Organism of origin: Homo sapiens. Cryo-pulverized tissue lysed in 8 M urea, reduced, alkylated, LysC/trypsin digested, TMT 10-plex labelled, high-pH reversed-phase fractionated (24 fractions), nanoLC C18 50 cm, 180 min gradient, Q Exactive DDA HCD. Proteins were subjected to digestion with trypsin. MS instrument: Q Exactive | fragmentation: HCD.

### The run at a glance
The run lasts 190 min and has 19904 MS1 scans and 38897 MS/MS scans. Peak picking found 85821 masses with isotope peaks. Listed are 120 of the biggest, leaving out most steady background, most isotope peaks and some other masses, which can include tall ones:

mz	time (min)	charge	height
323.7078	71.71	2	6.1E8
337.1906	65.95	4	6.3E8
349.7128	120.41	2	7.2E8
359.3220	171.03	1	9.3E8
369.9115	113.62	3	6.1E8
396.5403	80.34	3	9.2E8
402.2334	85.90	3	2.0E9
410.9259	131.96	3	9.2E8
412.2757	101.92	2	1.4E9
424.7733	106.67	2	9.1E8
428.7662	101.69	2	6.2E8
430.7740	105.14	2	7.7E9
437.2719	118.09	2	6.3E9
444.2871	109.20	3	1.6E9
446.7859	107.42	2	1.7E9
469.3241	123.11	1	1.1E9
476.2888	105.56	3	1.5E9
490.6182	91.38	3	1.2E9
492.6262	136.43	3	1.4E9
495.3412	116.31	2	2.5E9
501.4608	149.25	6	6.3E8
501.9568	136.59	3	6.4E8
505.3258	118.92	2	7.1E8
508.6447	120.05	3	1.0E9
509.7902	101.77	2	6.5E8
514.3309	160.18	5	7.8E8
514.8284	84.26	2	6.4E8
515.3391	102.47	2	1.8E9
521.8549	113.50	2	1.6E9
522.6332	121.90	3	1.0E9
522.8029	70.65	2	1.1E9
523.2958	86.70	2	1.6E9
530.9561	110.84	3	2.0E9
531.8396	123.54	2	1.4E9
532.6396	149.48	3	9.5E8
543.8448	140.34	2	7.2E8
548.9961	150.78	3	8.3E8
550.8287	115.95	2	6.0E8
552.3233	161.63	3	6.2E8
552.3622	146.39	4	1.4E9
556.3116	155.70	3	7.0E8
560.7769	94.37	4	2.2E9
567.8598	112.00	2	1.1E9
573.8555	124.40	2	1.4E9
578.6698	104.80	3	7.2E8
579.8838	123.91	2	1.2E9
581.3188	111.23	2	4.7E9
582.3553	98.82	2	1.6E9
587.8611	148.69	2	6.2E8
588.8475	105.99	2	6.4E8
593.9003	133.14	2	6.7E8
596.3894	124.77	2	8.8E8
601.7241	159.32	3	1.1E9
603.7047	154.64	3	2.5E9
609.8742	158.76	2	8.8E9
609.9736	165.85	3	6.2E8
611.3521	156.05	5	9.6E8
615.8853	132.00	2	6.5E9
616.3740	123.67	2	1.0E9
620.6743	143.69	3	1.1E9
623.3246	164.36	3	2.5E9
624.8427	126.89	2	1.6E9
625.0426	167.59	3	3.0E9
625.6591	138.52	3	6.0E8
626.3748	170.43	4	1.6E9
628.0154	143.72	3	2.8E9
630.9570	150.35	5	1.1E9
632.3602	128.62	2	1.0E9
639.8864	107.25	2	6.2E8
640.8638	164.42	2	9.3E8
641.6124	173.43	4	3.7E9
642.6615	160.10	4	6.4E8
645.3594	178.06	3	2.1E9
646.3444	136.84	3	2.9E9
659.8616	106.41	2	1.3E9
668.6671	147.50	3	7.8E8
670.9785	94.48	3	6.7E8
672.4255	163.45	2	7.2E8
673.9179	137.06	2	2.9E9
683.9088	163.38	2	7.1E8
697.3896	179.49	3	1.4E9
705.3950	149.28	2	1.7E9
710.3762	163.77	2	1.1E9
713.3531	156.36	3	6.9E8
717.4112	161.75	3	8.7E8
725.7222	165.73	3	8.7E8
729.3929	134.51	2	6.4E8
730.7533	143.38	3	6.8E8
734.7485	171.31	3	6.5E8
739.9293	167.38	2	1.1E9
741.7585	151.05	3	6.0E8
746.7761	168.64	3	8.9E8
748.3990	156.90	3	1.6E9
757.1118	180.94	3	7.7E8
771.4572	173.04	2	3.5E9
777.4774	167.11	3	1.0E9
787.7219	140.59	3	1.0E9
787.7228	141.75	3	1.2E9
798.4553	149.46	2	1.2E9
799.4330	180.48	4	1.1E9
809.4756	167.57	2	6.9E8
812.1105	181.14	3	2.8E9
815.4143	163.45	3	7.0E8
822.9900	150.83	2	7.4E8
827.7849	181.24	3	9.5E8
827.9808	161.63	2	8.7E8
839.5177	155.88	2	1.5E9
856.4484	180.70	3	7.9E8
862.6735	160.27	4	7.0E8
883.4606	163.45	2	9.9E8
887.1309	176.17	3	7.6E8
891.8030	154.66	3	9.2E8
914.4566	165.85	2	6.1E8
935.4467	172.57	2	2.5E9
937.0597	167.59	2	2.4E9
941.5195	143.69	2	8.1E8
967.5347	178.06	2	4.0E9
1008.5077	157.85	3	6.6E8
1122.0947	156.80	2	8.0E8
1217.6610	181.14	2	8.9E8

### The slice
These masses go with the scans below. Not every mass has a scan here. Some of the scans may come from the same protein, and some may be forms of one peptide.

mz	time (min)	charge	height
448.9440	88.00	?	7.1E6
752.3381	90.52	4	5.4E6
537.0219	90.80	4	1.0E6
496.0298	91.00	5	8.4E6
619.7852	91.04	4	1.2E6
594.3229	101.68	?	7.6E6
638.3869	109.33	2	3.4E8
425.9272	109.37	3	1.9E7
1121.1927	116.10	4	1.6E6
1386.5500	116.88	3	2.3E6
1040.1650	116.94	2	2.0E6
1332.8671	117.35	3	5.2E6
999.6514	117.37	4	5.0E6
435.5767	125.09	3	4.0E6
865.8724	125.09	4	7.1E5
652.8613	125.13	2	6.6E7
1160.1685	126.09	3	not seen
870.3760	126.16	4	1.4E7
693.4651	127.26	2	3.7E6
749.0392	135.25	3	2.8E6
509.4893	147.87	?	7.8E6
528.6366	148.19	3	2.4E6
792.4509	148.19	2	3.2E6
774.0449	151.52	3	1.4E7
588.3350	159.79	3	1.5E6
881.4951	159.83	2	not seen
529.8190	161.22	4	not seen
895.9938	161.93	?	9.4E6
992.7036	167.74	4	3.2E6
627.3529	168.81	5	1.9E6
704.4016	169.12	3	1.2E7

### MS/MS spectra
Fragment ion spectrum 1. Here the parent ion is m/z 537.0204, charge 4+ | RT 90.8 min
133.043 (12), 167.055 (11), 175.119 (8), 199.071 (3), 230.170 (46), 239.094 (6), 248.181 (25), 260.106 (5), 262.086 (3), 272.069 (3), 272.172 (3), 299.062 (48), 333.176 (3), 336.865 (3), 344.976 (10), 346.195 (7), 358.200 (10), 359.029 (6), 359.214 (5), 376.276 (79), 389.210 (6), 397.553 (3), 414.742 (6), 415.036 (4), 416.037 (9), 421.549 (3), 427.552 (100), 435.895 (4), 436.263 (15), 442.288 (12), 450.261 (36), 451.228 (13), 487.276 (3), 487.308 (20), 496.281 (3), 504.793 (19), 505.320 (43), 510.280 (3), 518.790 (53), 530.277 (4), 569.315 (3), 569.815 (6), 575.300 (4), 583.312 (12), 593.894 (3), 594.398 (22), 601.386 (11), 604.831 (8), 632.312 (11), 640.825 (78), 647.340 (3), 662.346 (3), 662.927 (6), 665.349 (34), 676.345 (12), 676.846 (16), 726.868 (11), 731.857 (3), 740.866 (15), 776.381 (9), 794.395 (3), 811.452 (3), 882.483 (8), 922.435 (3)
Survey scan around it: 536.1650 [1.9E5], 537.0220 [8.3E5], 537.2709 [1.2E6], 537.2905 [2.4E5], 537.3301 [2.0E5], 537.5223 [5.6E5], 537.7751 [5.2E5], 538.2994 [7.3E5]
Assignment: [TMT6plex]-EAERLAHEDAEC[Carbamidomethyl]EK[TMT6plex]
Match confidence: 99%
From: ATP-binding cassette sub-family F member 2 (ABCF2, Q9UG63)
What each peak is:
mz,ion
376.276,y1
505.320,y2
665.349,y3
333.176,y3++
794.395,y4
359.214,b1
358.200,b4++
414.742,b5++
450.261,b6++
518.790,b7++
346.195,b7+++
583.312,b8++
389.210,b8+++
640.825,b9++
427.552,b9+++
676.345,b10++
451.228,b10+++
740.866,b11++
487.308,y2-H2O
647.340,y3-H2O
776.381,y4-H2O
811.452,b5-NH3
882.483,b6-NH3
510.280,b7-NH3++
632.312,b9-NH3++
731.857,b11-H2O++
133.043,C(cam) immonium
230.170,intact tag
676.846,b10++ iso1

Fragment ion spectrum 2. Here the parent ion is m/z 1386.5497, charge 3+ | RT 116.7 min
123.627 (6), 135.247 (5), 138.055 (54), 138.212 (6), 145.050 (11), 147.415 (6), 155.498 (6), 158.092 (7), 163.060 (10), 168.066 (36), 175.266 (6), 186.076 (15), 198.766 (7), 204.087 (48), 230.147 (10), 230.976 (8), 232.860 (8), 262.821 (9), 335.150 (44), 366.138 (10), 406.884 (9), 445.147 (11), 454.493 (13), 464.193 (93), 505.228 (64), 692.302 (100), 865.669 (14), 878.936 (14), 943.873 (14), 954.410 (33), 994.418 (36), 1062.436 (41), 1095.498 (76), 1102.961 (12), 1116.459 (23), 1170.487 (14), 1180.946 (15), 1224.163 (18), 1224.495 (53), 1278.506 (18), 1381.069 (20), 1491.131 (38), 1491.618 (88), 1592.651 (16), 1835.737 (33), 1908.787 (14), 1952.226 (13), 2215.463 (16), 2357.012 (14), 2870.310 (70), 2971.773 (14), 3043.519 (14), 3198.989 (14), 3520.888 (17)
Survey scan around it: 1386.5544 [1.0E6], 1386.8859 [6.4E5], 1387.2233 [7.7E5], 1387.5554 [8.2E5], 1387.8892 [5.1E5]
Assignment: [TMT6plex]-C[Carbamidomethyl]DSGFALDSEERN[Glycan:HexNAc2Hex6]C[Carbamidomethyl]TDIDEC[Carbamidomethyl]R isolated at M+1
Match confidence: 90%
From: Fibrillin-1 (FBN1, P35555)
What each peak is:
mz,ion
335.150,y2
464.193,y3
692.302,y5
505.228,b2
1095.498,b8
158.092,y1-NH3
138.055,HexNAc fragment oxonium
168.066,HexNAc-2H2O oxonium
186.076,HexNAc-H2O oxonium
204.087,HexNAc oxonium
366.138,HexHexNAc oxonium
994.418,Y1+++
1224.163,Y5+++
1491.131,Y1++
1592.651,Y2++
1835.737,Y5++
1224.495,Y5+++ iso1

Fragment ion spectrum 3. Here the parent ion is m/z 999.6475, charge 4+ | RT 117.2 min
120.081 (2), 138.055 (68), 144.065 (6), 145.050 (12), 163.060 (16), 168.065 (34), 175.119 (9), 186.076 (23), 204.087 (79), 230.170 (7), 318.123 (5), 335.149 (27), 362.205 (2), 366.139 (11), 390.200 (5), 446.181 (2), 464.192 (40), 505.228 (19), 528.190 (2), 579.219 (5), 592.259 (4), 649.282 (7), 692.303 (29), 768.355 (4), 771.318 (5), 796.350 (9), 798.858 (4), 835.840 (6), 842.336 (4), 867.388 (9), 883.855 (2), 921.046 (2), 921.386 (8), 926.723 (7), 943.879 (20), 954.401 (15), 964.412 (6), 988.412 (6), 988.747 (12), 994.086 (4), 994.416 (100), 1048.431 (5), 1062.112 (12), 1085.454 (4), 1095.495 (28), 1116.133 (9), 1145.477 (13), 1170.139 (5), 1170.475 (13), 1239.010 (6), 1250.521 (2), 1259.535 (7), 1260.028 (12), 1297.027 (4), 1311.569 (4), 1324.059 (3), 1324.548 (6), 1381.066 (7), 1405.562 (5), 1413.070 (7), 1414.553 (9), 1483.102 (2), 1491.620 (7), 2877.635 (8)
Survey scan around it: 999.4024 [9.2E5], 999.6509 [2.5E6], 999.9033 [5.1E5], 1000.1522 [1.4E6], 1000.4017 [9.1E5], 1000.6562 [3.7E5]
Assignment: [TMT6plex]-C[Carbamidomethyl]DSGFALDSEERN[Glycan:HexNAc2Hex5]C[Carbamidomethyl]TDIDEC[Carbamidomethyl]R isolated at M+1
Match confidence: 90%
From: Fibrillin-1 (FBN1, P35555)
What each peak is:
mz,ion
175.119,y1
335.149,y2
464.192,y3
579.219,y4
692.303,y5
842.336,y13++
390.200,b1
505.228,b2
592.259,b3
649.282,b4
796.350,b5
867.388,b6
1095.495,b8
1311.569,b10
798.858,b12++
318.123,y2-NH3
446.181,y3-H2O
362.205,a1
768.355,a5
138.055,HexNAc fragment oxonium
144.065,HexNAc fragment oxonium
168.065,HexNAc-2H2O oxonium
186.076,HexNAc-H2O oxonium
204.087,HexNAc oxonium
366.139,HexHexNAc oxonium
528.190,Hex2HexNAc oxonium
926.723,Y0+++
994.416,Y1+++
1062.112,Y2+++
1116.133,Y3+++
1170.139,Y4+++
120.081,F immonium
230.170,intact tag
1170.475,Y4+++ iso1

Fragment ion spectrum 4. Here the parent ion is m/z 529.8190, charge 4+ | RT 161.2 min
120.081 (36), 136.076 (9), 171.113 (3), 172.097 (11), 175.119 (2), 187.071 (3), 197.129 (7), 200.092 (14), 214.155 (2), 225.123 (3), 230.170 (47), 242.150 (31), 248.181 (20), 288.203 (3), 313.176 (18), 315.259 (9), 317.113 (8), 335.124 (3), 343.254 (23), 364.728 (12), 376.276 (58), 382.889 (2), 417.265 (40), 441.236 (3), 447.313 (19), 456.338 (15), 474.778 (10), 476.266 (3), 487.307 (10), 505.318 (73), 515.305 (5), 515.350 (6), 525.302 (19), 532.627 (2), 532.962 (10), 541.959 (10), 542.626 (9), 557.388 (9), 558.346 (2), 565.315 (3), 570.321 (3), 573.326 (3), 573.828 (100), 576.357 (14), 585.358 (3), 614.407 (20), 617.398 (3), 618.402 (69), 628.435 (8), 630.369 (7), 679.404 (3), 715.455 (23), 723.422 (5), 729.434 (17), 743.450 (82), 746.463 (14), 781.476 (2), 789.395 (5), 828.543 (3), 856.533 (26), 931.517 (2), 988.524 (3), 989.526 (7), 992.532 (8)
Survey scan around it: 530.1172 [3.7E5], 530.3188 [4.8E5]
Assignment: [TMT6plex]-LLTGELLPTDGMIRK[TMT6plex] isolated at M+1
Match confidence: 99%
From: ATP-binding cassette sub-family F member 2 (ABCF2, Q9UG63)
What each peak is:
mz,ion
376.276,y1
417.265,y5++
474.778,y6++
525.302,y7++
573.828,y8++
382.889,y8+++
630.369,y9++
343.254,b1
456.338,b2
557.388,b3
614.407,b4
743.450,b5
856.533,b6
515.350,y2-NH3
628.435,y3-NH3
931.517,y6-NH3
565.315,y8-NH3++
315.259,a1
715.455,a5
828.543,a6
187.071,internal GE
230.170,intact tag

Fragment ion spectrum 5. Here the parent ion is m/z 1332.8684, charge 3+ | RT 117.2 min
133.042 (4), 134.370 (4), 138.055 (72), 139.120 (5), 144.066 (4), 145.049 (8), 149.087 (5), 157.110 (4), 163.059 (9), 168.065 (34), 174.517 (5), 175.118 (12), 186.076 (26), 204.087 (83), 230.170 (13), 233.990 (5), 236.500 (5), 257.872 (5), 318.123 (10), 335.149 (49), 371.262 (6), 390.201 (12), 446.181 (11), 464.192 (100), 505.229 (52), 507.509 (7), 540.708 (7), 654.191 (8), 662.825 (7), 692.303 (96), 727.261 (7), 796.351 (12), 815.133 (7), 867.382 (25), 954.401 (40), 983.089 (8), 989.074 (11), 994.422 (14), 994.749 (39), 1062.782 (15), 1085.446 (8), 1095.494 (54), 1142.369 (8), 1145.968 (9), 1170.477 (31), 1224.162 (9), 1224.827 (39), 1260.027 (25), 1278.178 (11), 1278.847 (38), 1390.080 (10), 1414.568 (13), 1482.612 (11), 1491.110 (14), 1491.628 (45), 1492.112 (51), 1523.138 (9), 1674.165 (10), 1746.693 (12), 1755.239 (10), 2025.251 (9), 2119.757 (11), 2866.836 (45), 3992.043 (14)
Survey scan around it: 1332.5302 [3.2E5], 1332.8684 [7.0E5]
Assignment: [TMT6plex]-C[Carbamidomethyl]DSGFALDSEERN[Glycan:HexNAc2Hex5]C[Carbamidomethyl]TDIDEC[Carbamidomethyl]R isolated at M+2
Match confidence: 90%
From: Fibrillin-1 (FBN1, P35555)
What each peak is:
mz,ion
175.118,y1
335.149,y2
464.192,y3
692.303,y5
390.201,b1
505.229,b2
796.351,b5
867.382,b6
1095.494,b8
318.123,y2-NH3
446.181,y3-H2O
1085.446,y18-NH3++
138.055,HexNAc fragment oxonium
144.066,HexNAc fragment oxonium
168.065,HexNAc-2H2O oxonium
186.076,HexNAc-H2O oxonium
204.087,HexNAc oxonium
994.422,Y1+++
1224.162,Y5+++
1491.110,Y1++
133.042,C(cam) immonium
230.170,intact tag
994.749,Y1+++ iso1

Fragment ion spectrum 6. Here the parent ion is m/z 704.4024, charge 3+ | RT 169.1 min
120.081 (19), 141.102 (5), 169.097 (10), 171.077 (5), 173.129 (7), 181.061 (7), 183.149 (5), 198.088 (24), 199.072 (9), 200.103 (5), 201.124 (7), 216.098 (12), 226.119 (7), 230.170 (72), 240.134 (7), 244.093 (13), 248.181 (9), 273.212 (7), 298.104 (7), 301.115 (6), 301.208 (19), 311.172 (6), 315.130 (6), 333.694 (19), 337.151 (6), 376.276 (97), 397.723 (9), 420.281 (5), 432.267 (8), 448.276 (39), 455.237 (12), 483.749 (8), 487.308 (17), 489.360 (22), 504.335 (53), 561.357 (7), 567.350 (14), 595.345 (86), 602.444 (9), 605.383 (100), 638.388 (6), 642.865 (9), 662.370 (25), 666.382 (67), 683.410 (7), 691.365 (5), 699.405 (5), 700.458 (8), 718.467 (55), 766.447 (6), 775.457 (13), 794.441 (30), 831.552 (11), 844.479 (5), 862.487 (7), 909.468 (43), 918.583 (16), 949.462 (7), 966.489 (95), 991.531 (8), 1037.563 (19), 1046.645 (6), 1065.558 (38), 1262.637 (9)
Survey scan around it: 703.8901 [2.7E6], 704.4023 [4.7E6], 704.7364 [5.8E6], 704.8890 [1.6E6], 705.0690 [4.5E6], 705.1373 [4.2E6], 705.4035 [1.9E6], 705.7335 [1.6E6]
Assignment: [TMT6plex]-AFFAQDGVQSLLTQK[TMT6plex]
Match confidence: 99%
From: Transient receptor potential cation channel subfamily M member 4 (TRPM4, Q8TD43)
What each peak is:
mz,ion
376.276,y1
504.335,y2
605.383,y3
718.467,y4
831.552,y5
918.583,y6
1046.645,y7
301.208,b1
448.276,b2
595.345,b3
666.382,b4
794.441,b5
909.468,b6
966.489,b7
1065.558,b8
487.308,y2-NH3
700.458,y4-H2O
949.462,b7-NH3
1262.637,b10-H2O
273.212,a1
420.281,a2
567.350,a3
638.388,a4
766.447,a5
1037.563,a8
173.129,internal SL-CO
198.088,internal QS-H2O
200.103,internal AQ
201.124,internal SL
216.098,internal QS
244.093,internal QD
301.115,internal QDG
315.130,internal AQD
120.081,F immonium
230.170,intact tag

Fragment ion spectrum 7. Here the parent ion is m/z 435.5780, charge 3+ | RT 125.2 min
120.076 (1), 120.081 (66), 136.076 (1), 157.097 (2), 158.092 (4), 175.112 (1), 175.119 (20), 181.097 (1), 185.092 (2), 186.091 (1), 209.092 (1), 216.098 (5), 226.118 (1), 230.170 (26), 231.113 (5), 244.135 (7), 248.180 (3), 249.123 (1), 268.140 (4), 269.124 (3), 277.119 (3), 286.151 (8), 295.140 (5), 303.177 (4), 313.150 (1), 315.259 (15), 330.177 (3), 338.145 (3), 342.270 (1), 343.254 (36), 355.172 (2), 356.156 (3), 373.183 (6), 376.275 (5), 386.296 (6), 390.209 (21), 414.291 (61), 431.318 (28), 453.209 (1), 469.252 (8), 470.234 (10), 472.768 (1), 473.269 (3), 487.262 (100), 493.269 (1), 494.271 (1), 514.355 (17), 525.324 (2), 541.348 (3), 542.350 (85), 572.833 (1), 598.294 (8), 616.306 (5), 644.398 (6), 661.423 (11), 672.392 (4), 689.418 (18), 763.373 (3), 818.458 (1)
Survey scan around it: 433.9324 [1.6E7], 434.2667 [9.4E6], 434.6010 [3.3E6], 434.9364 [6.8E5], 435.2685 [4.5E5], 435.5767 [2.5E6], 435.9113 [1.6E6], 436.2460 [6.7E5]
Assignment: [TMT6plex]-LAQFEPSQR
Match confidence: 99%
From: ATP-dependent RNA helicase A (DHX9, Q08211)
What each peak is:
mz,ion
175.119,y1
303.177,y2
390.209,y3
487.262,y4
244.135,y4++
616.306,y5
763.373,y6
343.254,b1
414.291,b2
542.350,b3
689.418,b4
818.458,b5
158.092,y1-NH3
286.151,y2-NH3
373.183,y3-NH3
469.252,y4-H2O
470.234,y4-NH3
598.294,y5-H2O
525.324,b3-NH3
672.392,b4-NH3
315.259,a1
386.296,a2
514.355,a3
661.423,a4
157.097,internal PS-CO
185.092,internal PS
216.098,internal SQ
249.123,internal FE-CO
277.119,internal FE
295.140,internal PSQ-H2O
313.150,internal PSQ
120.081,F immonium
230.170,intact tag

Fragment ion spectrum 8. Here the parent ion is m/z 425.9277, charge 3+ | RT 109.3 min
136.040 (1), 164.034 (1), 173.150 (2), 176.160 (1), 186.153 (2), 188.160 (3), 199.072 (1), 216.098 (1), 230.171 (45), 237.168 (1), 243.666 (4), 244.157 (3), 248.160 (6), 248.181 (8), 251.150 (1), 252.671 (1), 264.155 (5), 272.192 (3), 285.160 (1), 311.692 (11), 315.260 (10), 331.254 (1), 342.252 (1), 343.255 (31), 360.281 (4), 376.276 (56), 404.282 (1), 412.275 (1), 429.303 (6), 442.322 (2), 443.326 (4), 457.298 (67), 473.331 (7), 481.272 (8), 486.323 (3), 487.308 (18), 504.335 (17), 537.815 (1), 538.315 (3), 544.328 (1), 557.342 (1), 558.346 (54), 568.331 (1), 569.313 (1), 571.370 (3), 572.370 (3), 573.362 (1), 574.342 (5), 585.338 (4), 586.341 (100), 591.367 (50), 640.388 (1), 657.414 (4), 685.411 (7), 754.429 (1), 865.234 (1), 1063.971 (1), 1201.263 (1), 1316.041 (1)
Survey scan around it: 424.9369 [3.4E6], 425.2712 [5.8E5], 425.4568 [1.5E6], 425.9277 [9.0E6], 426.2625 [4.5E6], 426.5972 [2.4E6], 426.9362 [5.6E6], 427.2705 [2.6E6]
Assignment: [TMT6plex]-LNEVSQK[TMT6plex]
Match confidence: 98%
From: Fibrillin-1 (FBN1, P35555)
What each peak is:
mz,ion
376.276,y1
504.335,y2
252.671,y2++
591.367,y3
343.255,b1
457.298,b2
586.341,b3
685.411,b4
486.323,y2-H2O
487.308,y2-NH3
244.157,y2-NH3++
573.362,y3-H2O
574.342,y3-NH3
568.331,b3-H2O
569.313,b3-NH3
754.429,b5-H2O
315.260,a1
429.303,a2
558.346,a3
657.414,a4
216.098,internal SQ
230.171,intact tag

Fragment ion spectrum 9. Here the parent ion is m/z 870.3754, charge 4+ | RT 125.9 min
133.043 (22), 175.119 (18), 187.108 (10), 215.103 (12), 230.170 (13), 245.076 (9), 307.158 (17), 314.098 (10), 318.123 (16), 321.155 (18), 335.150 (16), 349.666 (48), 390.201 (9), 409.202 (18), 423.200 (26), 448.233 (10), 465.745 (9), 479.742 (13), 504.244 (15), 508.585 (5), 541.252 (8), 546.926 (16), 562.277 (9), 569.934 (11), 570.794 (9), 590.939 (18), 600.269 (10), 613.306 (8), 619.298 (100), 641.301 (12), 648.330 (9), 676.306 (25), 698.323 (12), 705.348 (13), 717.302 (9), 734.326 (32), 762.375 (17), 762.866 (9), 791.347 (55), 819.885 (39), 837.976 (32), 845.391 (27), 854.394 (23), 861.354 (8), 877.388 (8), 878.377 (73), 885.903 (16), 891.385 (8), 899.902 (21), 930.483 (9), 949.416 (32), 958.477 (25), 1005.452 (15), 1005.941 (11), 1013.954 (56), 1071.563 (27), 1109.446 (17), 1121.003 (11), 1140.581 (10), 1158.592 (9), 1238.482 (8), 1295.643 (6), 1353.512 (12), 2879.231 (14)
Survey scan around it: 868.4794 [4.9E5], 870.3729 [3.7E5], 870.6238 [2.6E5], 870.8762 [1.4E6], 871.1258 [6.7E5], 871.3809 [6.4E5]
Assignment: [TMT6plex]-C[Carbamidomethyl]NHGFILSHNNDC[Carbamidomethyl]IDVDEC[Carbamidomethyl]ASGN[Deamidated]GNLC[Carbamidomethyl]R
Match confidence: 99%
From: Fibrillin-1 (FBN1, P35555)
What each peak is:
mz,ion
175.119,y1
335.150,y2
448.233,y3
562.277,y4
619.298,y5
734.326,y6
791.347,y7
878.377,y8
949.416,y9
1109.446,y10
1238.482,y11
1353.512,y12
390.201,b1
504.244,b2
641.301,b3
321.155,b3++
698.323,b4
349.666,b4++
845.391,b5
423.200,b5++
958.477,b6
479.742,b6++
1071.563,b7
1158.592,b8
1295.643,b9
648.330,b9++
705.348,b10++
762.375,b11++
508.585,b11+++
819.885,b12++
546.926,b12+++
899.902,b13++
600.269,b13+++
1013.954,b15++
676.306,b15+++
1121.003,b17++
318.123,y2-NH3
717.302,y6-NH3
861.354,y8-NH3
1140.581,b8-H2O
570.794,b8-H2O++
891.385,b13-NH3++
1005.452,b15-NH3++
613.306,a3
930.483,a6
187.108,internal DV-CO
215.103,internal DV
245.076,internal DE
133.043,C(cam) immonium
230.170,intact tag

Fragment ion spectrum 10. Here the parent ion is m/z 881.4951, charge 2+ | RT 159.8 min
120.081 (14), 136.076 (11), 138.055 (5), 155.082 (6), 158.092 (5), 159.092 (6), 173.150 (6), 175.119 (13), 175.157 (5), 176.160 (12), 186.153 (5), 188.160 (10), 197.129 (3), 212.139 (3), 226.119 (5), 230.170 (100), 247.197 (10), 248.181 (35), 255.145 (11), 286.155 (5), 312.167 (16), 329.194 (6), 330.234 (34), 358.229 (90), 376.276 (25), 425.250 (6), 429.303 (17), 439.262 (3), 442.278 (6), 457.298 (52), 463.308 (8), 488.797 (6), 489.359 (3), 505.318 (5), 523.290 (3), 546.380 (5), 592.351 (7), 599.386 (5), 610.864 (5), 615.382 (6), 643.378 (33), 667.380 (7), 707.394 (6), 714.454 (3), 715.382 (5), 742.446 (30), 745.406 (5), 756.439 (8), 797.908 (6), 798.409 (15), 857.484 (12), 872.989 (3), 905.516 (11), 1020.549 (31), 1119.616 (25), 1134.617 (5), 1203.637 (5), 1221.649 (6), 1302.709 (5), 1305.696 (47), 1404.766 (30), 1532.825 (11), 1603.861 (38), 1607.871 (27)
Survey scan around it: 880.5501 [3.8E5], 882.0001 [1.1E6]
Assignment: [TMT6plex]-QVWVYTGASVLGPR
Match confidence: 99%
From: Matrix metalloproteinase-9 (MMP9, P14780)
What each peak is:
mz,ion
175.119,y1
329.194,y3
442.278,y4
756.439,y8
857.484,y9
1020.549,y10
1119.616,y11
1305.696,y12
1404.766,y13
358.229,b1
457.298,b2
643.378,b3
742.446,b4
905.516,b5
1134.617,b8
1221.649,b9
158.092,y1-NH3
255.145,y2-NH3
312.167,y3-NH3
425.250,y4-NH3
1203.637,b9-H2O
1302.709,b10-H2O
330.234,a1
429.303,a2
615.382,a3
714.454,a4
872.989,parent-NH3++
155.082,internal GP
286.155,internal VW
136.076,Y immonium
159.092,W immonium
230.170,intact tag

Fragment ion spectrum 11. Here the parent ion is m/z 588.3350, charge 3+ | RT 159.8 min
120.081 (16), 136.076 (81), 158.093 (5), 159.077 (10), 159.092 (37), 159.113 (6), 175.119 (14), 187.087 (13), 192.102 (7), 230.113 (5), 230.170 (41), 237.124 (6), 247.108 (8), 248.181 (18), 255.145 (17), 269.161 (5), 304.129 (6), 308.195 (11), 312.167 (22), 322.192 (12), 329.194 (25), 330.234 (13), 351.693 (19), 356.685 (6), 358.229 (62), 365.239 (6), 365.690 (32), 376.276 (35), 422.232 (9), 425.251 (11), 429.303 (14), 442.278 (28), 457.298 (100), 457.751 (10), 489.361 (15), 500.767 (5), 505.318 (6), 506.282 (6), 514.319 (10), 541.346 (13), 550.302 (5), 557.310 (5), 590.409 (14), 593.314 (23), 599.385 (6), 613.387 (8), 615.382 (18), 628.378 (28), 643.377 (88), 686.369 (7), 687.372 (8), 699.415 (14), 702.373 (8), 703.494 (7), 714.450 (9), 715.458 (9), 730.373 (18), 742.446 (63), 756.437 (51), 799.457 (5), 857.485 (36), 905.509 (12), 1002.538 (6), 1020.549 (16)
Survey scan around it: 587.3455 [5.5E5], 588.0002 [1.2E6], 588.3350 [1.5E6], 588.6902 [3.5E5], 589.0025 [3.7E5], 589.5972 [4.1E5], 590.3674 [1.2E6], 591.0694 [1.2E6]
Assignment: [TMT6plex]-QVWVYTGASVLGPR isolated at M+1
Match confidence: 99%
From: Matrix metalloproteinase-9 (MMP9, P14780)
What each peak is:
mz,ion
175.119,y1
329.194,y3
442.278,y4
541.346,y5
628.378,y6
699.415,y7
756.437,y8
857.485,y9
1020.549,y10
358.229,b1
457.298,b2
643.377,b3
742.446,b4
905.509,b5
158.093,y1-NH3
255.145,y2-NH3
312.167,y3-NH3
425.251,y4-NH3
1002.538,y10-H2O
330.234,a1
429.303,a2
615.382,a3
714.450,a4
159.077,internal TG
230.113,internal TGA
136.076,Y immonium
159.092,W immonium
230.170,intact tag
715.458,a4 iso1

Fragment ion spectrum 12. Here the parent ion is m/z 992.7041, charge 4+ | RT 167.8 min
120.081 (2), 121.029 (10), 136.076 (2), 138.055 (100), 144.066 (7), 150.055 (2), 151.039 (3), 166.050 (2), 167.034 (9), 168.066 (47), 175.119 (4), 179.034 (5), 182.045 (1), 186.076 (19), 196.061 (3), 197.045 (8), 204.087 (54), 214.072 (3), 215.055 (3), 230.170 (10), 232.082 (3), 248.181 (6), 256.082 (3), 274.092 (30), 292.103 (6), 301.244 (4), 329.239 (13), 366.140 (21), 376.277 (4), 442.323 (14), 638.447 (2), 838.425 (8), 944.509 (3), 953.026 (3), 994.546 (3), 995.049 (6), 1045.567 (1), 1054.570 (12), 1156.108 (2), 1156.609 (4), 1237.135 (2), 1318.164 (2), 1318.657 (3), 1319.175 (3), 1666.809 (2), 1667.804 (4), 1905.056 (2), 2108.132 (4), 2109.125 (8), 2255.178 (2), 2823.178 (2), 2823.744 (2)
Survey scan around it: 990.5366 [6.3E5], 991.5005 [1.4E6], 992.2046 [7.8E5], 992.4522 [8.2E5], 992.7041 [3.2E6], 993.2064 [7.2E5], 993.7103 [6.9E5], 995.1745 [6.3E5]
Assignment: [TMT6plex]-VLPVNVTDYC[Carbamidomethyl]QLVR, glycosylated (about 2061 Da of glycan, composition uncertain), taking the precursor as the M+2 isotope peak
Match confidence: 90%
From: Fibrillin-1 (FBN1, P35555)
What each peak is:
mz,ion
175.119,y1
838.425,y6
329.239,b1
442.323,b2
638.447,b4
301.244,a1
138.055,HexNAc fragment oxonium
144.066,HexNAc fragment oxonium
168.066,HexNAc-2H2O oxonium
186.076,HexNAc-H2O oxonium
204.087,HexNAc oxonium
366.140,HexHexNAc oxonium
953.026,Y0++
1054.570,Y1++
1156.108,Y2++
1237.135,Y3++
1318.164,Y4++
1905.056,Y0
2108.132,Y1
136.076,Y immonium
230.170,intact tag
1156.609,Y2++ iso1
1318.657,Y4++ iso1
2109.125,Y1 iso1

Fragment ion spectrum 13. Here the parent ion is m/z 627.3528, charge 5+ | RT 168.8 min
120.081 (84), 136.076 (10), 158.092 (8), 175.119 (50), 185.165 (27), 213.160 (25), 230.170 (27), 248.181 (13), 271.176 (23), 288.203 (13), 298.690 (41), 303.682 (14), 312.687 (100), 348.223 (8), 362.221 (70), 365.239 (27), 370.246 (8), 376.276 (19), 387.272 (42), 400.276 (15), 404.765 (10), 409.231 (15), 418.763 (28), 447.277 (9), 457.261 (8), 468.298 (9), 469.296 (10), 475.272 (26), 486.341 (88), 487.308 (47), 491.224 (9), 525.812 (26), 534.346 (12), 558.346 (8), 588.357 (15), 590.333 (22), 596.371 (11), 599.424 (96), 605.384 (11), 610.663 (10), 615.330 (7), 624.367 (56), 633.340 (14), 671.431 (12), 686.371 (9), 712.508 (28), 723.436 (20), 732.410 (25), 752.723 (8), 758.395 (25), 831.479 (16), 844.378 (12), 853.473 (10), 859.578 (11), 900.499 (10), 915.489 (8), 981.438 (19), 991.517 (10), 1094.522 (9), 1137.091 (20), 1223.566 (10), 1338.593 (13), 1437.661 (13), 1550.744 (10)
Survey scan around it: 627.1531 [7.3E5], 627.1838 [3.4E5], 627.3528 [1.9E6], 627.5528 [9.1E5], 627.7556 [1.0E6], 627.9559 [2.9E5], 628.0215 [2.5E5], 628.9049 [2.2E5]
Assignment: [TMT6plex]-GISHVIVDEIHERDINTDFLLVVLR isolated at M+1
Match confidence: 98%
From: ATP-dependent RNA helicase A (DHX9, Q08211)
What each peak is:
mz,ion
175.119,y1
288.203,y2
387.272,y3
486.341,y4
599.424,y5
712.508,y6
859.578,y7
400.276,b2
487.308,b3
624.367,b4
312.687,b4++
723.436,b5
362.221,b5++
418.763,b6++
468.298,b7++
525.812,b8++
590.333,b9++
915.489,b14++
610.663,b14+++
686.371,b16+++
1137.091,b18++
758.395,b18+++
158.092,y1-NH3
271.176,y2-NH3
370.246,y3-NH3
469.296,b3-H2O
303.682,b4-H2O++
596.371,a4
185.165,internal VI-CO
213.160,internal VI
120.081,F immonium
230.170,intact tag

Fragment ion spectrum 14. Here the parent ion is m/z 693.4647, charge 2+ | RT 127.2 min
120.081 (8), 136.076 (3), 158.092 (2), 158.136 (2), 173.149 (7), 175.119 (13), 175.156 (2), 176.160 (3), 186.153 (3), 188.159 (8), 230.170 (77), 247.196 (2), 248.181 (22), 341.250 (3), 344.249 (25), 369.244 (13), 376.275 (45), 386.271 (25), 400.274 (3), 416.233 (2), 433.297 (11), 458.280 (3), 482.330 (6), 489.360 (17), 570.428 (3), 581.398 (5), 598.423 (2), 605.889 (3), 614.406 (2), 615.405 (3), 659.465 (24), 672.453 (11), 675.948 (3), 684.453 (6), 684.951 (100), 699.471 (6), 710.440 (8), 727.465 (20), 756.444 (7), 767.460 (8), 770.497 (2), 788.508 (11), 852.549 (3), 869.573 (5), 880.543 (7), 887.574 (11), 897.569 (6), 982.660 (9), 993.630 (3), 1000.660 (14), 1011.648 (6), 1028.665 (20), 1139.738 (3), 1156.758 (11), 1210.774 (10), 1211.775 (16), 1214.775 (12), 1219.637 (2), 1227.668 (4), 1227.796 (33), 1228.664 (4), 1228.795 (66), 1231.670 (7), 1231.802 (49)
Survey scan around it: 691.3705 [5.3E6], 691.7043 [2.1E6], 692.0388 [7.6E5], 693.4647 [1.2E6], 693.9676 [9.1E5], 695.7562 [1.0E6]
Assignment: [TMT6plex]-RIVEGILK[TMT6plex]
Match confidence: 99%
From: Elongin-B (ELOB, Q15370)
What each peak is:
mz,ion
376.275,y1
489.360,y2
659.465,y4
788.508,y5
887.574,y6
1000.660,y7
386.271,b1
598.423,b3
727.465,b4
897.569,b6
770.497,y5-H2O
869.573,y6-H2O
482.330,b2-NH3
581.398,b3-NH3
710.440,b4-NH3
767.460,b5-NH3
880.543,b6-NH3
993.630,b7-NH3
570.428,a3
699.471,a4
684.951,parent-NH3++
230.170,intact tag

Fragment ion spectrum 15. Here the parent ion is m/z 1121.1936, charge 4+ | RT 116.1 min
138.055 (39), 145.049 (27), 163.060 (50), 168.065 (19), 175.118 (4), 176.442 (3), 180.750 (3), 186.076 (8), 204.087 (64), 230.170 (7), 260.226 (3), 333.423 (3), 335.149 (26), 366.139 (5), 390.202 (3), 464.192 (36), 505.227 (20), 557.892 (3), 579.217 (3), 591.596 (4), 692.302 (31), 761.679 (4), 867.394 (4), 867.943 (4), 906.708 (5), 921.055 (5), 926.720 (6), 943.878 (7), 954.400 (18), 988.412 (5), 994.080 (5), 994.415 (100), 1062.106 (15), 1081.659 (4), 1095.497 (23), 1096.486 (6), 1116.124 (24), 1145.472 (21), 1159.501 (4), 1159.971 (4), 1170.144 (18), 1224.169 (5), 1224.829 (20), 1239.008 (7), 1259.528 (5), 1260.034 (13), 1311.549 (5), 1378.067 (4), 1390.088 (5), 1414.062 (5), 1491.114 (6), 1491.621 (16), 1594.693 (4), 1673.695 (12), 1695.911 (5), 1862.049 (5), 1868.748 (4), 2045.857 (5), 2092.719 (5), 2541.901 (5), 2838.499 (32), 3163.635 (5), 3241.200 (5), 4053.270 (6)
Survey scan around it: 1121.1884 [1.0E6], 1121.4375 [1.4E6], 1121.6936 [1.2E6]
Assignment: [TMT6plex]-C[Carbamidomethyl]DSGFALDSEERN[Glycan:HexNAc2Hex8]C[Carbamidomethyl]TDIDEC[Carbamidomethyl]R isolated at M+1
Match confidence: 90%
From: Fibrillin-1 (FBN1, P35555)
What each peak is:
mz,ion
175.118,y1
335.149,y2
464.192,y3
579.217,y4
692.302,y5
390.202,b1
505.227,b2
867.394,b6
1095.497,b8
138.055,HexNAc fragment oxonium
168.065,HexNAc-2H2O oxonium
186.076,HexNAc-H2O oxonium
204.087,HexNAc oxonium
366.139,HexHexNAc oxonium
926.720,Y0+++
994.415,Y1+++
1062.106,Y2+++
1116.124,Y3+++
1170.144,Y4+++
1224.169,Y5+++
1491.114,Y1++
1673.695,Y3++
230.170,intact tag
1491.621,Y1++ iso1

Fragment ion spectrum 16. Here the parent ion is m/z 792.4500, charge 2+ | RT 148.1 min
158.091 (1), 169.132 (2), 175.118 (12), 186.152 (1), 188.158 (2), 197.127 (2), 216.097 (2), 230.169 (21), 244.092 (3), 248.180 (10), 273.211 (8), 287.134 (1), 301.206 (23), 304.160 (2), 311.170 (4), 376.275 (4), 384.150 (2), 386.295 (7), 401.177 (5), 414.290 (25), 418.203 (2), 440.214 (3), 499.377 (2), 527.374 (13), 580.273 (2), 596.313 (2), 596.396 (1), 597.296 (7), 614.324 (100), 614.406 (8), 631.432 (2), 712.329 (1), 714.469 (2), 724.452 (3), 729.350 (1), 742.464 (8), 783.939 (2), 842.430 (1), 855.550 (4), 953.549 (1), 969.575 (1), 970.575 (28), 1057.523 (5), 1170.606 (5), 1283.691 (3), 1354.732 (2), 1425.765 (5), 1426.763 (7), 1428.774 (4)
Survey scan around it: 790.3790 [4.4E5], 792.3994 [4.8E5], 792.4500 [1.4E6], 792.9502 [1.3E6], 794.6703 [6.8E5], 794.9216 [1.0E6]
Assignment: [TMT6plex]-AIISQLDPVNER
Match confidence: 99%
From: ATP-dependent RNA helicase A (DHX9, Q08211)
What each peak is:
mz,ion
175.118,y1
304.160,y2
418.203,y3
614.324,y5
729.350,y6
842.430,y7
1057.523,y9
1170.606,y10
1283.691,y11
301.206,b1
414.290,b2
527.374,b3
614.406,b4
742.464,b5
855.550,b6
970.575,b7
158.091,y1-NH3
287.134,y2-NH3
401.177,y3-NH3
596.313,y5-H2O
597.296,y5-NH3
712.329,y6-NH3
596.396,b4-H2O
724.452,b5-H2O
953.549,b7-NH3
273.211,a1
386.295,a2
499.377,a3
714.469,a5
783.939,parent-NH3++
169.132,internal PV-CO
197.127,internal PV
216.097,internal SQ
244.092,internal NE
311.170,internal PVN
440.214,internal PVNE
230.169,intact tag

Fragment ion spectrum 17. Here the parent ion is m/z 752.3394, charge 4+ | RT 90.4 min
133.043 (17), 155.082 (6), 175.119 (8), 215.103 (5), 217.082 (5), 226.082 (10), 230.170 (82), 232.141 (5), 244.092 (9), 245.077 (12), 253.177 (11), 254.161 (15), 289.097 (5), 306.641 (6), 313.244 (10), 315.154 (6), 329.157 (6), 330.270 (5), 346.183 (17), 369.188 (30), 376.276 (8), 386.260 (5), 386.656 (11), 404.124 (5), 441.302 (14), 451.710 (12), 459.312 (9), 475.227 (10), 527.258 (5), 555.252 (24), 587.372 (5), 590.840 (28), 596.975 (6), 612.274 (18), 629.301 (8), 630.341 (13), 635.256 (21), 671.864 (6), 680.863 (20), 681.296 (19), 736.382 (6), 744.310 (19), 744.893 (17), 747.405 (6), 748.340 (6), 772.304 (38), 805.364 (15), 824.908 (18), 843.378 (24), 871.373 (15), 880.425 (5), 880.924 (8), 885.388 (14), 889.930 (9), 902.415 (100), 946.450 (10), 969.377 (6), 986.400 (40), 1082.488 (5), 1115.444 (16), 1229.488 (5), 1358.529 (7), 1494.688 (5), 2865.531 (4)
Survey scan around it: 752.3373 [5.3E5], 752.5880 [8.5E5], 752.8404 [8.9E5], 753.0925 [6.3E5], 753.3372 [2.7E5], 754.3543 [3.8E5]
Assignment: RPDGEGC[Carbamidomethyl]VDENEC[Carbamidomethyl]QTK[TMT6plex]PGIC[Carbamidomethyl]ENGR
Match confidence: 99%
From: Fibrillin-1 (FBN1, P35555)
What each peak is:
mz,ion
175.119,y1
232.141,y2
346.183,y3
475.227,y4
635.256,y5
748.340,y6
805.364,y7
902.415,y8
451.710,y8++
630.341,y9++
680.863,y10++
744.893,y11++
824.908,y12++
946.450,y14++
254.161,b2
369.188,b3
555.252,b5
612.274,b6
306.641,b6++
772.304,b7
386.656,b7++
871.373,b8
986.400,b9
1115.444,b10
1229.488,b11
1358.529,b12
329.157,y3-NH3
885.388,y8-NH3
671.864,y10-H2O++
736.382,y11-NH3++
880.425,y13-H2O++
880.924,y13-NH3++
969.377,b9-NH3
527.258,a5
744.310,a7
843.378,a8
155.082,internal PG
215.103,internal VD
217.082,internal DE-CO
226.082,internal EN-H2O
244.092,internal EN
245.077,internal DE
289.097,internal C[Carbamidomethyl]Q
404.124,internal NEC[Carbamidomethyl]
441.302,internal TK[TMT6plex]-H2O
459.312,internal TK[TMT6plex]
587.372,internal QTK[TMT6plex]
747.405,internal C[Carbamidomethyl]QTK[TMT6plex]
133.043,C(cam) immonium
230.170,intact tag

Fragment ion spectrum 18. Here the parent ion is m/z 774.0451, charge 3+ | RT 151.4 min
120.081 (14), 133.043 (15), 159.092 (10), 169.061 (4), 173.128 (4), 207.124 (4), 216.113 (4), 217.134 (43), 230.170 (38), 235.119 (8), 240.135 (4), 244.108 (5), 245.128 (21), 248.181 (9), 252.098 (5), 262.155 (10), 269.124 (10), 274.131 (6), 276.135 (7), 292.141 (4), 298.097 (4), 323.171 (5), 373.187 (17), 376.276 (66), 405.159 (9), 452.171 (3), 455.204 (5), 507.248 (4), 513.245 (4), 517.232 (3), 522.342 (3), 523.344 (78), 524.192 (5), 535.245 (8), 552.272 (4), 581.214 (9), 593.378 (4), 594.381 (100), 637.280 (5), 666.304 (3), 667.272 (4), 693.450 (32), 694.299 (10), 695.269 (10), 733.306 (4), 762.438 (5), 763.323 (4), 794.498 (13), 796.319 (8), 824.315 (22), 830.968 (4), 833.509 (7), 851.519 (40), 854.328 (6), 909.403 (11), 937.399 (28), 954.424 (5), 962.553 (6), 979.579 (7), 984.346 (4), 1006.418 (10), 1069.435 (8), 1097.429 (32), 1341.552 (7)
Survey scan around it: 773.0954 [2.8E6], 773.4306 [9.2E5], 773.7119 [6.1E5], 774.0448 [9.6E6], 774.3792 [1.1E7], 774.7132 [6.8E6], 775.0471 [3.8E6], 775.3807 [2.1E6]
Assignment: GWGPHC[Carbamidomethyl]EIC[Carbamidomethyl]PFQGTVAFK[TMT6plex]
Match confidence: 99%
From: Fibrillin-1 (FBN1, P35555)
What each peak is:
mz,ion
376.276,y1
523.344,y2
594.381,y3
693.450,y4
794.498,y5
851.519,y6
979.579,y7
244.108,b2
535.245,b5
695.269,b6
824.315,b7
937.399,b8
1097.429,b9
1341.552,b11
833.509,y6-H2O
962.553,y7-NH3
517.232,b5-H2O
216.113,a2
507.248,a5
796.319,a7
909.403,a8
1069.435,a9
207.124,internal PH-CO
217.134,internal PF-CO
235.119,internal PH
245.128,internal PF
276.135,internal FQ
292.141,internal GPH
298.097,internal HC[Carbamidomethyl]
373.187,internal PFQ
405.159,internal C[Carbamidomethyl]PF
452.171,internal GPHC[Carbamidomethyl]
524.192,internal PHC[Carbamidomethyl]E
637.280,internal PHC[Carbamidomethyl]EI
120.081,F immonium
133.043,C(cam) immonium
159.092,W immonium
230.170,intact tag

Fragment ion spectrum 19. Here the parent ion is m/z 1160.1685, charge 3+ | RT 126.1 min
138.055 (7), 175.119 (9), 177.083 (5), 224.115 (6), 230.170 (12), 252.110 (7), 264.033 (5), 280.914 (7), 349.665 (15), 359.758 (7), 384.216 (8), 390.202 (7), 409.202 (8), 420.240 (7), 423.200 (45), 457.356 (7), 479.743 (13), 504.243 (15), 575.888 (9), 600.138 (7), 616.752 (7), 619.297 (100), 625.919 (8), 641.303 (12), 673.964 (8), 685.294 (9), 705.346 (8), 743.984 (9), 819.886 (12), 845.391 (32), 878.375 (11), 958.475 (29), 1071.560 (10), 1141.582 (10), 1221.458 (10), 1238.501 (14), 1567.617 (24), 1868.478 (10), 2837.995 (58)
Same neutral mass as scan 9, at another charge and at about the same time. Shared peaks include that scan's b6, b6++, b7, b10++, b12++, y1, y5 and y8.
Assignment: [TMT6plex]-C[Carbamidomethyl]NHGFILSHNNDC[Carbamidomethyl]IDVDEC[Carbamidomethyl]ASGN[Deamidated]GNLC[Carbamidomethyl]R
Match confidence: 98%
From: Fibrillin-1 (FBN1, P35555)
What each peak is:
mz,ion
175.119,y1
619.297,y5
878.375,y8
1567.617,y14
390.202,b1
504.243,b2
641.303,b3
349.665,b4++
845.391,b5
423.200,b5++
958.475,b6
479.743,b6++
1071.560,b7
705.346,b10++
819.886,b12++
1221.458,y11-NH3
224.115,internal NH-CO
252.110,internal NH
230.170,intact tag

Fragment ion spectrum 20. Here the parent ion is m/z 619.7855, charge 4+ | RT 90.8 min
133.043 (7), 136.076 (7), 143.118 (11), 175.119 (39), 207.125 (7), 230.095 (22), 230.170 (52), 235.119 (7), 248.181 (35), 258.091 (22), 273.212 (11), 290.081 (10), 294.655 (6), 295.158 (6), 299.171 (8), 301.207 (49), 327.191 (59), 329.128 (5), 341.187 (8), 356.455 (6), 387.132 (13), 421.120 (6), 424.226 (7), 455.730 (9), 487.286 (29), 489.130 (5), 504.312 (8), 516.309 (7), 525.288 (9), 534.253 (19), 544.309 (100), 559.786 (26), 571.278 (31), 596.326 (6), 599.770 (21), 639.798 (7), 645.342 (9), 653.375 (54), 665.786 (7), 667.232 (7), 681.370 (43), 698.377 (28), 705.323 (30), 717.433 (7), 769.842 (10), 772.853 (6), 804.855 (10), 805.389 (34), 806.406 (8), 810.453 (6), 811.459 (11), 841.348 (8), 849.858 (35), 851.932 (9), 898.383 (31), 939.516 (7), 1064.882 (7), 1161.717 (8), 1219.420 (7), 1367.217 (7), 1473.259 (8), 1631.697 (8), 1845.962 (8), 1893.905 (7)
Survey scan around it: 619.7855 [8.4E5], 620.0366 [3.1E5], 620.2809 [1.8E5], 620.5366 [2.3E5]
Assignment: [TMT6plex]-AWGHPC[Carbamidomethyl]EMC[Carbamidomethyl]PAQPHPC[Carbamidomethyl]RR
Match confidence: 99%
From: Fibrillin-1 (FBN1, P35555)
What each peak is:
mz,ion
175.119,y1
294.655,y4++
559.786,y9++
639.798,y10++
705.323,y11++
769.842,y12++
849.858,y13++
898.383,y14++
301.207,b1
487.286,b2
544.309,b3
681.370,b4
341.187,b4++
534.253,b7++
599.770,b8++
571.278,y4-NH3
805.389,y6-NH3
841.348,y13-NH3++
273.212,a1
516.309,a3
653.375,a4
207.125,internal HP-CO
230.095,internal PC[Carbamidomethyl]-CO
235.119,internal HP
258.091,internal PC[Carbamidomethyl]
290.081,internal C[Carbamidomethyl]E
329.128,internal C[Carbamidomethyl]PA
387.132,internal PC[Carbamidomethyl]E
421.120,internal C[Carbamidomethyl]EM
133.043,C(cam) immonium
230.170,intact tag

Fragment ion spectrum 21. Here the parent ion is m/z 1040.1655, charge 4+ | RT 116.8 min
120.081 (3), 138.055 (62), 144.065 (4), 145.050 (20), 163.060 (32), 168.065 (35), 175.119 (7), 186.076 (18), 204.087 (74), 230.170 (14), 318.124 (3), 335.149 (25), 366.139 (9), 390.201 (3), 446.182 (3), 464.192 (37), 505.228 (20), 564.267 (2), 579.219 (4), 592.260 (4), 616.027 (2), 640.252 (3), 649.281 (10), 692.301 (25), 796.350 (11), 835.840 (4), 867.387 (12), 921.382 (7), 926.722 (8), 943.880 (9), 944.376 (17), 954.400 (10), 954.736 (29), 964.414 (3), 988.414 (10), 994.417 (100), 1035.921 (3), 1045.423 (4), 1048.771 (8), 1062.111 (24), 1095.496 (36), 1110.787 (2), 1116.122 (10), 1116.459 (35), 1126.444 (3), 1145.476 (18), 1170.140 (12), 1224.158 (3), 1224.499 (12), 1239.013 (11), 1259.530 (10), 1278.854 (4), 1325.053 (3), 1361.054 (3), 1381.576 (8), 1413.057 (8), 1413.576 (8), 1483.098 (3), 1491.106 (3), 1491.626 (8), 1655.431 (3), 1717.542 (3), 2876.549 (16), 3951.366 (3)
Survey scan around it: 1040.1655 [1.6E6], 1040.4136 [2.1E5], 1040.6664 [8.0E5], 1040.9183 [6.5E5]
Assignment: [TMT6plex]-C[Carbamidomethyl]DSGFALDSEERN[Glycan:HexNAc2Hex6]C[Carbamidomethyl]TDIDEC[Carbamidomethyl]R isolated at M+1
Match confidence: 90%
From: Fibrillin-1 (FBN1, P35555)
What each peak is:
mz,ion
175.119,y1
335.149,y2
464.192,y3
579.219,y4
692.301,y5
390.201,b1
505.228,b2
592.260,b3
649.281,b4
796.350,b5
867.387,b6
1095.496,b8
318.124,y2-NH3
446.182,y3-H2O
564.267,a3
138.055,HexNAc fragment oxonium
144.065,HexNAc fragment oxonium
168.065,HexNAc-2H2O oxonium
186.076,HexNAc-H2O oxonium
204.087,HexNAc oxonium
366.139,HexHexNAc oxonium
926.722,Y0+++
994.417,Y1+++
1062.111,Y2+++
1116.122,Y3+++
1170.140,Y4+++
1224.158,Y5+++
120.081,F immonium
230.170,intact tag
1116.459,Y3+++ iso1
1224.499,Y5+++ iso1

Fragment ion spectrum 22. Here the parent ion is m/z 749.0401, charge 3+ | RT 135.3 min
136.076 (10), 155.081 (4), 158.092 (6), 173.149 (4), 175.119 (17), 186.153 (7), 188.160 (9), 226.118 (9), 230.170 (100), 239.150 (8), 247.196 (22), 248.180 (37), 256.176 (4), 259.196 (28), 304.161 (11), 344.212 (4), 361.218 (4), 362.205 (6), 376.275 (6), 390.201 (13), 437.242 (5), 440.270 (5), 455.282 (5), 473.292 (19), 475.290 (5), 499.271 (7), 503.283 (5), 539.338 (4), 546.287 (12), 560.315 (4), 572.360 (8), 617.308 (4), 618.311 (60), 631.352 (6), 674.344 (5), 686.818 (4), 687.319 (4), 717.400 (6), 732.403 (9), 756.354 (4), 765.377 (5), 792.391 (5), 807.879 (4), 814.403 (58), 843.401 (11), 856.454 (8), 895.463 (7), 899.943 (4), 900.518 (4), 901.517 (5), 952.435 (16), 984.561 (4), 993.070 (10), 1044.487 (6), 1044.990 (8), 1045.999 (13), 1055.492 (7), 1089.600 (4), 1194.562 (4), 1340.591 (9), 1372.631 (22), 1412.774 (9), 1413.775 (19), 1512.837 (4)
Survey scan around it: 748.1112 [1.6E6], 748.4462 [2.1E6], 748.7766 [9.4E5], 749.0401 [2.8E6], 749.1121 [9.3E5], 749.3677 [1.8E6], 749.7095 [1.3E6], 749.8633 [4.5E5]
Assignment: [TMT6plex]-C[Carbamidomethyl]IDVRPGYC[Carbamidomethyl]YTALTNGR
Match confidence: 99%
From: Fibrillin-1 (FBN1, P35555)
What each peak is:
mz,ion
175.119,y1
560.315,y5
631.352,y6
732.403,y7
895.463,y8
1055.492,y9
1372.631,y12
686.818,y12++
814.403,y14++
390.201,b1
503.283,b2
618.311,b3
437.242,b5++
807.879,b11++
843.401,b12++
899.943,b13++
158.092,y1-NH3
756.354,y13-NH3++
856.454,b5-NH3
362.205,a1
475.290,a2
136.076,Y immonium
230.170,intact tag
687.319,y12++ iso1
Further peaks fit a co-eluting peptide: [TMT6plex]-NGWSYDIEER, 2+, precursor 749.36. Ions: y2 304.161, y4 546.287, b4 674.344, b6 952.435, b8 1194.562

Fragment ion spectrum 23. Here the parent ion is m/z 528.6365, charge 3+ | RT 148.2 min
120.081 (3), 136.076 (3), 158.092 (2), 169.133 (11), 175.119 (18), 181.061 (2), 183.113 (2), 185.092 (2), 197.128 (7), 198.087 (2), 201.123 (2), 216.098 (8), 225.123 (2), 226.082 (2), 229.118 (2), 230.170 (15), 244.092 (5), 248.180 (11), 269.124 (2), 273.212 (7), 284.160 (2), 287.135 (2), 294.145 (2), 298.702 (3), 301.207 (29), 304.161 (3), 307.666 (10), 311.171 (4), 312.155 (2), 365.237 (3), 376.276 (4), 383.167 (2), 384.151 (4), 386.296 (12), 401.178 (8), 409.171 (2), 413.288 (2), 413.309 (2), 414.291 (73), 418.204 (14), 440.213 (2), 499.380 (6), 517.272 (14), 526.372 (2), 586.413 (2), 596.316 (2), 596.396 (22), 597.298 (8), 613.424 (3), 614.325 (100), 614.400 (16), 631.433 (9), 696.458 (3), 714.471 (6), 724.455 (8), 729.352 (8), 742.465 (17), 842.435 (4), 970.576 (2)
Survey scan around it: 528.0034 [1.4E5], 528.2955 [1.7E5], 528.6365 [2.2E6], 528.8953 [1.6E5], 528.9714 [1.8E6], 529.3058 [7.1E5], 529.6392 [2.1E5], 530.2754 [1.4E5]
Same neutral mass as scan 16, at another charge and at about the same time. The peaks in common include that scan's b5, b7, y1, y2, y3, y5, y6 and y7.
Assignment: [TMT6plex]-AIISQLDPVNER
Match confidence: 99%
From: ATP-dependent RNA helicase A (DHX9, Q08211)
What each peak is:
mz,ion
175.119,y1
304.161,y2
418.204,y3
517.272,y4
614.325,y5
307.666,y5++
729.352,y6
842.435,y7
301.207,b1
414.291,b2
742.465,b5
970.576,b7
158.092,y1-NH3
287.135,y2-NH3
401.178,y3-NH3
596.316,y5-H2O
597.298,y5-NH3
596.396,b4-H2O
724.455,b5-H2O
273.212,a1
386.296,a2
499.380,a3
714.471,a5
169.133,internal PV-CO
183.113,internal IS-H2O
197.128,internal PV
198.087,internal SQ-H2O
201.123,internal IS
216.098,internal SQ
226.082,internal NE-H2O
229.118,internal LD
244.092,internal NE
311.171,internal PVN
312.155,internal DPV
440.213,internal PVNE
230.170,intact tag

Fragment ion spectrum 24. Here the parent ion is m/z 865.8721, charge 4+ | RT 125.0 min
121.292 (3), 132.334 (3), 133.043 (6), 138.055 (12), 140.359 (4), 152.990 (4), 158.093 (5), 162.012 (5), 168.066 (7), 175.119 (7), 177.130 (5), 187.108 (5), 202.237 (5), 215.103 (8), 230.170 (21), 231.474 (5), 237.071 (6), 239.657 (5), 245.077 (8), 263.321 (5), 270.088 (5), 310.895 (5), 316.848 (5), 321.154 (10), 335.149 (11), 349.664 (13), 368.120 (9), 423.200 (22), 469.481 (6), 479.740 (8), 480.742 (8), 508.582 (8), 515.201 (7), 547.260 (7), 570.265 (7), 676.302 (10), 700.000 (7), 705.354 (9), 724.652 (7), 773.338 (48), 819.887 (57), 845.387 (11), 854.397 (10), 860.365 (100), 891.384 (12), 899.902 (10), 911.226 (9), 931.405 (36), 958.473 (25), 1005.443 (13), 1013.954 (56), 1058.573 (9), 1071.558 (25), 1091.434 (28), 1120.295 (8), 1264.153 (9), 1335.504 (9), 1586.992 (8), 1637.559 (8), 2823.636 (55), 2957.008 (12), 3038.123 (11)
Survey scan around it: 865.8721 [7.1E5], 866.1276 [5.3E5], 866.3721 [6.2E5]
Assignment: [TMT6plex]-C[Carbamidomethyl]NHGFILSHNNDC[Carbamidomethyl]IDVDEC[Carbamidomethyl]ASGNGN[Ammonia-loss]LC[Carbamidomethyl]R
Match confidence: 35%
Could also be: [TMT6plex]-C[Carbamidomethyl]NHGFILSHNNDC[Carbamidomethyl]IDVDEC[Carbamidomethyl]ASGN[Ammonia-loss]GNLC[Carbamidomethyl]R, 35%
Localization is not certain.
From: Fibrillin-1 (FBN1, P35555), if the peptide is right
What each peak is for the first candidate:
mz,ion
175.119,y1
335.149,y2
773.338,y7
860.365,y8
931.405,y9
1091.434,y10
1335.504,y12
321.154,b3++
349.664,b4++
845.387,b5
423.200,b5++
958.473,b6
479.740,b6++
1071.558,b7
705.354,b10++
508.582,b11+++
819.887,b12++
899.902,b13++
1013.954,b15++
676.302,b15+++
158.093,y1-NH3
891.384,b13-NH3++
1005.443,b15-NH3++
187.108,internal DV-CO
215.103,internal DV
245.077,internal DE
133.043,C(cam) immonium
230.170,intact tag

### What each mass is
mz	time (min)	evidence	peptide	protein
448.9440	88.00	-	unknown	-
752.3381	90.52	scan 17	RPDGEGC[Carbamidomethyl]VDENEC[Carbamidomethyl]QTK[TMT6plex]PGIC[Carbamidomethyl]ENGR	FBN1
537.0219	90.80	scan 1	[TMT6plex]-EAERLAHEDAEC[Carbamidomethyl]EK[TMT6plex]	ABCF2
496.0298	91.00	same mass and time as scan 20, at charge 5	[TMT6plex]-AWGHPC[Carbamidomethyl]EMC[Carbamidomethyl]PAQPHPC[Carbamidomethyl]RR	FBN1
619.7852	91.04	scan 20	[TMT6plex]-AWGHPC[Carbamidomethyl]EMC[Carbamidomethyl]PAQPHPC[Carbamidomethyl]RR	FBN1
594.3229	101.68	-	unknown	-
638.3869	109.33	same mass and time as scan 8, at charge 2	[TMT6plex]-LNEVSQK[TMT6plex]	FBN1
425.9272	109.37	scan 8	[TMT6plex]-LNEVSQK[TMT6plex]	FBN1
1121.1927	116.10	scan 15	[TMT6plex]-C[Carbamidomethyl]DSGFALDSEERN[Glycan:HexNAc2Hex8]C[Carbamidomethyl]TDIDEC[Carbamidomethyl]R isolated at M+1	FBN1
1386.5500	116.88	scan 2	[TMT6plex]-C[Carbamidomethyl]DSGFALDSEERN[Glycan:HexNAc2Hex6]C[Carbamidomethyl]TDIDEC[Carbamidomethyl]R isolated at M+1	FBN1
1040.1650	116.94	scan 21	[TMT6plex]-C[Carbamidomethyl]DSGFALDSEERN[Glycan:HexNAc2Hex6]C[Carbamidomethyl]TDIDEC[Carbamidomethyl]R isolated at M+1	FBN1
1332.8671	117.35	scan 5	[TMT6plex]-C[Carbamidomethyl]DSGFALDSEERN[Glycan:HexNAc2Hex5]C[Carbamidomethyl]TDIDEC[Carbamidomethyl]R isolated at M+2	FBN1
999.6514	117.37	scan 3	[TMT6plex]-C[Carbamidomethyl]DSGFALDSEERN[Glycan:HexNAc2Hex5]C[Carbamidomethyl]TDIDEC[Carbamidomethyl]R isolated at M+1	FBN1
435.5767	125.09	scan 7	[TMT6plex]-LAQFEPSQR	DHX9
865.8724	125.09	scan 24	[TMT6plex]-C[Carbamidomethyl]NHGFILSHNNDC[Carbamidomethyl]IDVDEC[Carbamidomethyl]ASGNGN[Ammonia-loss]LC[Carbamidomethyl]R (only a guess)	FBN1, if the peptide is right
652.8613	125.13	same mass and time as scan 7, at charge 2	[TMT6plex]-LAQFEPSQR	DHX9
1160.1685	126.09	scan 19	[TMT6plex]-C[Carbamidomethyl]NHGFILSHNNDC[Carbamidomethyl]IDVDEC[Carbamidomethyl]ASGN[Deamidated]GNLC[Carbamidomethyl]R	FBN1
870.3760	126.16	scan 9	[TMT6plex]-C[Carbamidomethyl]NHGFILSHNNDC[Carbamidomethyl]IDVDEC[Carbamidomethyl]ASGN[Deamidated]GNLC[Carbamidomethyl]R	FBN1
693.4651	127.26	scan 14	[TMT6plex]-RIVEGILK[TMT6plex]	ELOB
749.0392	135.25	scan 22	[TMT6plex]-C[Carbamidomethyl]IDVRPGYC[Carbamidomethyl]YTALTNGR	FBN1
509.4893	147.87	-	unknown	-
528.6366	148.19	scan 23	[TMT6plex]-AIISQLDPVNER	DHX9
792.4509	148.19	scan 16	[TMT6plex]-AIISQLDPVNER	DHX9
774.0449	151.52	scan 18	GWGPHC[Carbamidomethyl]EIC[Carbamidomethyl]PFQGTVAFK[TMT6plex]	FBN1
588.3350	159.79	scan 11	[TMT6plex]-QVWVYTGASVLGPR isolated at M+1	MMP9
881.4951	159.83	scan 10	[TMT6plex]-QVWVYTGASVLGPR	MMP9
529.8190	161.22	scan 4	[TMT6plex]-LLTGELLPTDGMIRK[TMT6plex] isolated at M+1	ABCF2
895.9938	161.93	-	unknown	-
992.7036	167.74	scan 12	[TMT6plex]-VLPVNVTDYC[Carbamidomethyl]QLVR with an N-glycan of about 2061 Da, composition not settled, taking the precursor as the M+2 isotope peak	FBN1
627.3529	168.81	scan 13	[TMT6plex]-GISHVIVDEIHERDINTDFLLVVLR isolated at M+1	DHX9
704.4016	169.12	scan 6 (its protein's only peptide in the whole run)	[TMT6plex]-AFFAQDGVQSLLTQK[TMT6plex]	TRPM4 (rests on one peptide)

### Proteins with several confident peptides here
- Scans 1 and 4: 2 peptides of ATP-binding cassette sub-family F member 2 (ABCF2, Q9UG63). These scans cover residues 175-188 and 442-456 of its 623 residues.
- Scans 2, 3, 5, 8, 9, 12, 15, 17, 18, 19, 20, 21 and 22: 8 peptides of Fibrillin-1 (FBN1, P35555). These scans cover residues 216-233, 279-285, 328-344, 444-457, 1055-1075, 1916-1943, 2283-2306 and 2370-2387 of its 2871 residues. Scan 24 may belong here too.
- Scans 7, 13, 16 and 23: 3 peptides of ATP-dependent RNA helicase A (DHX9, Q08211). These scans cover residues 315-323, 504-528 and 1119-1130 of its 1270 residues.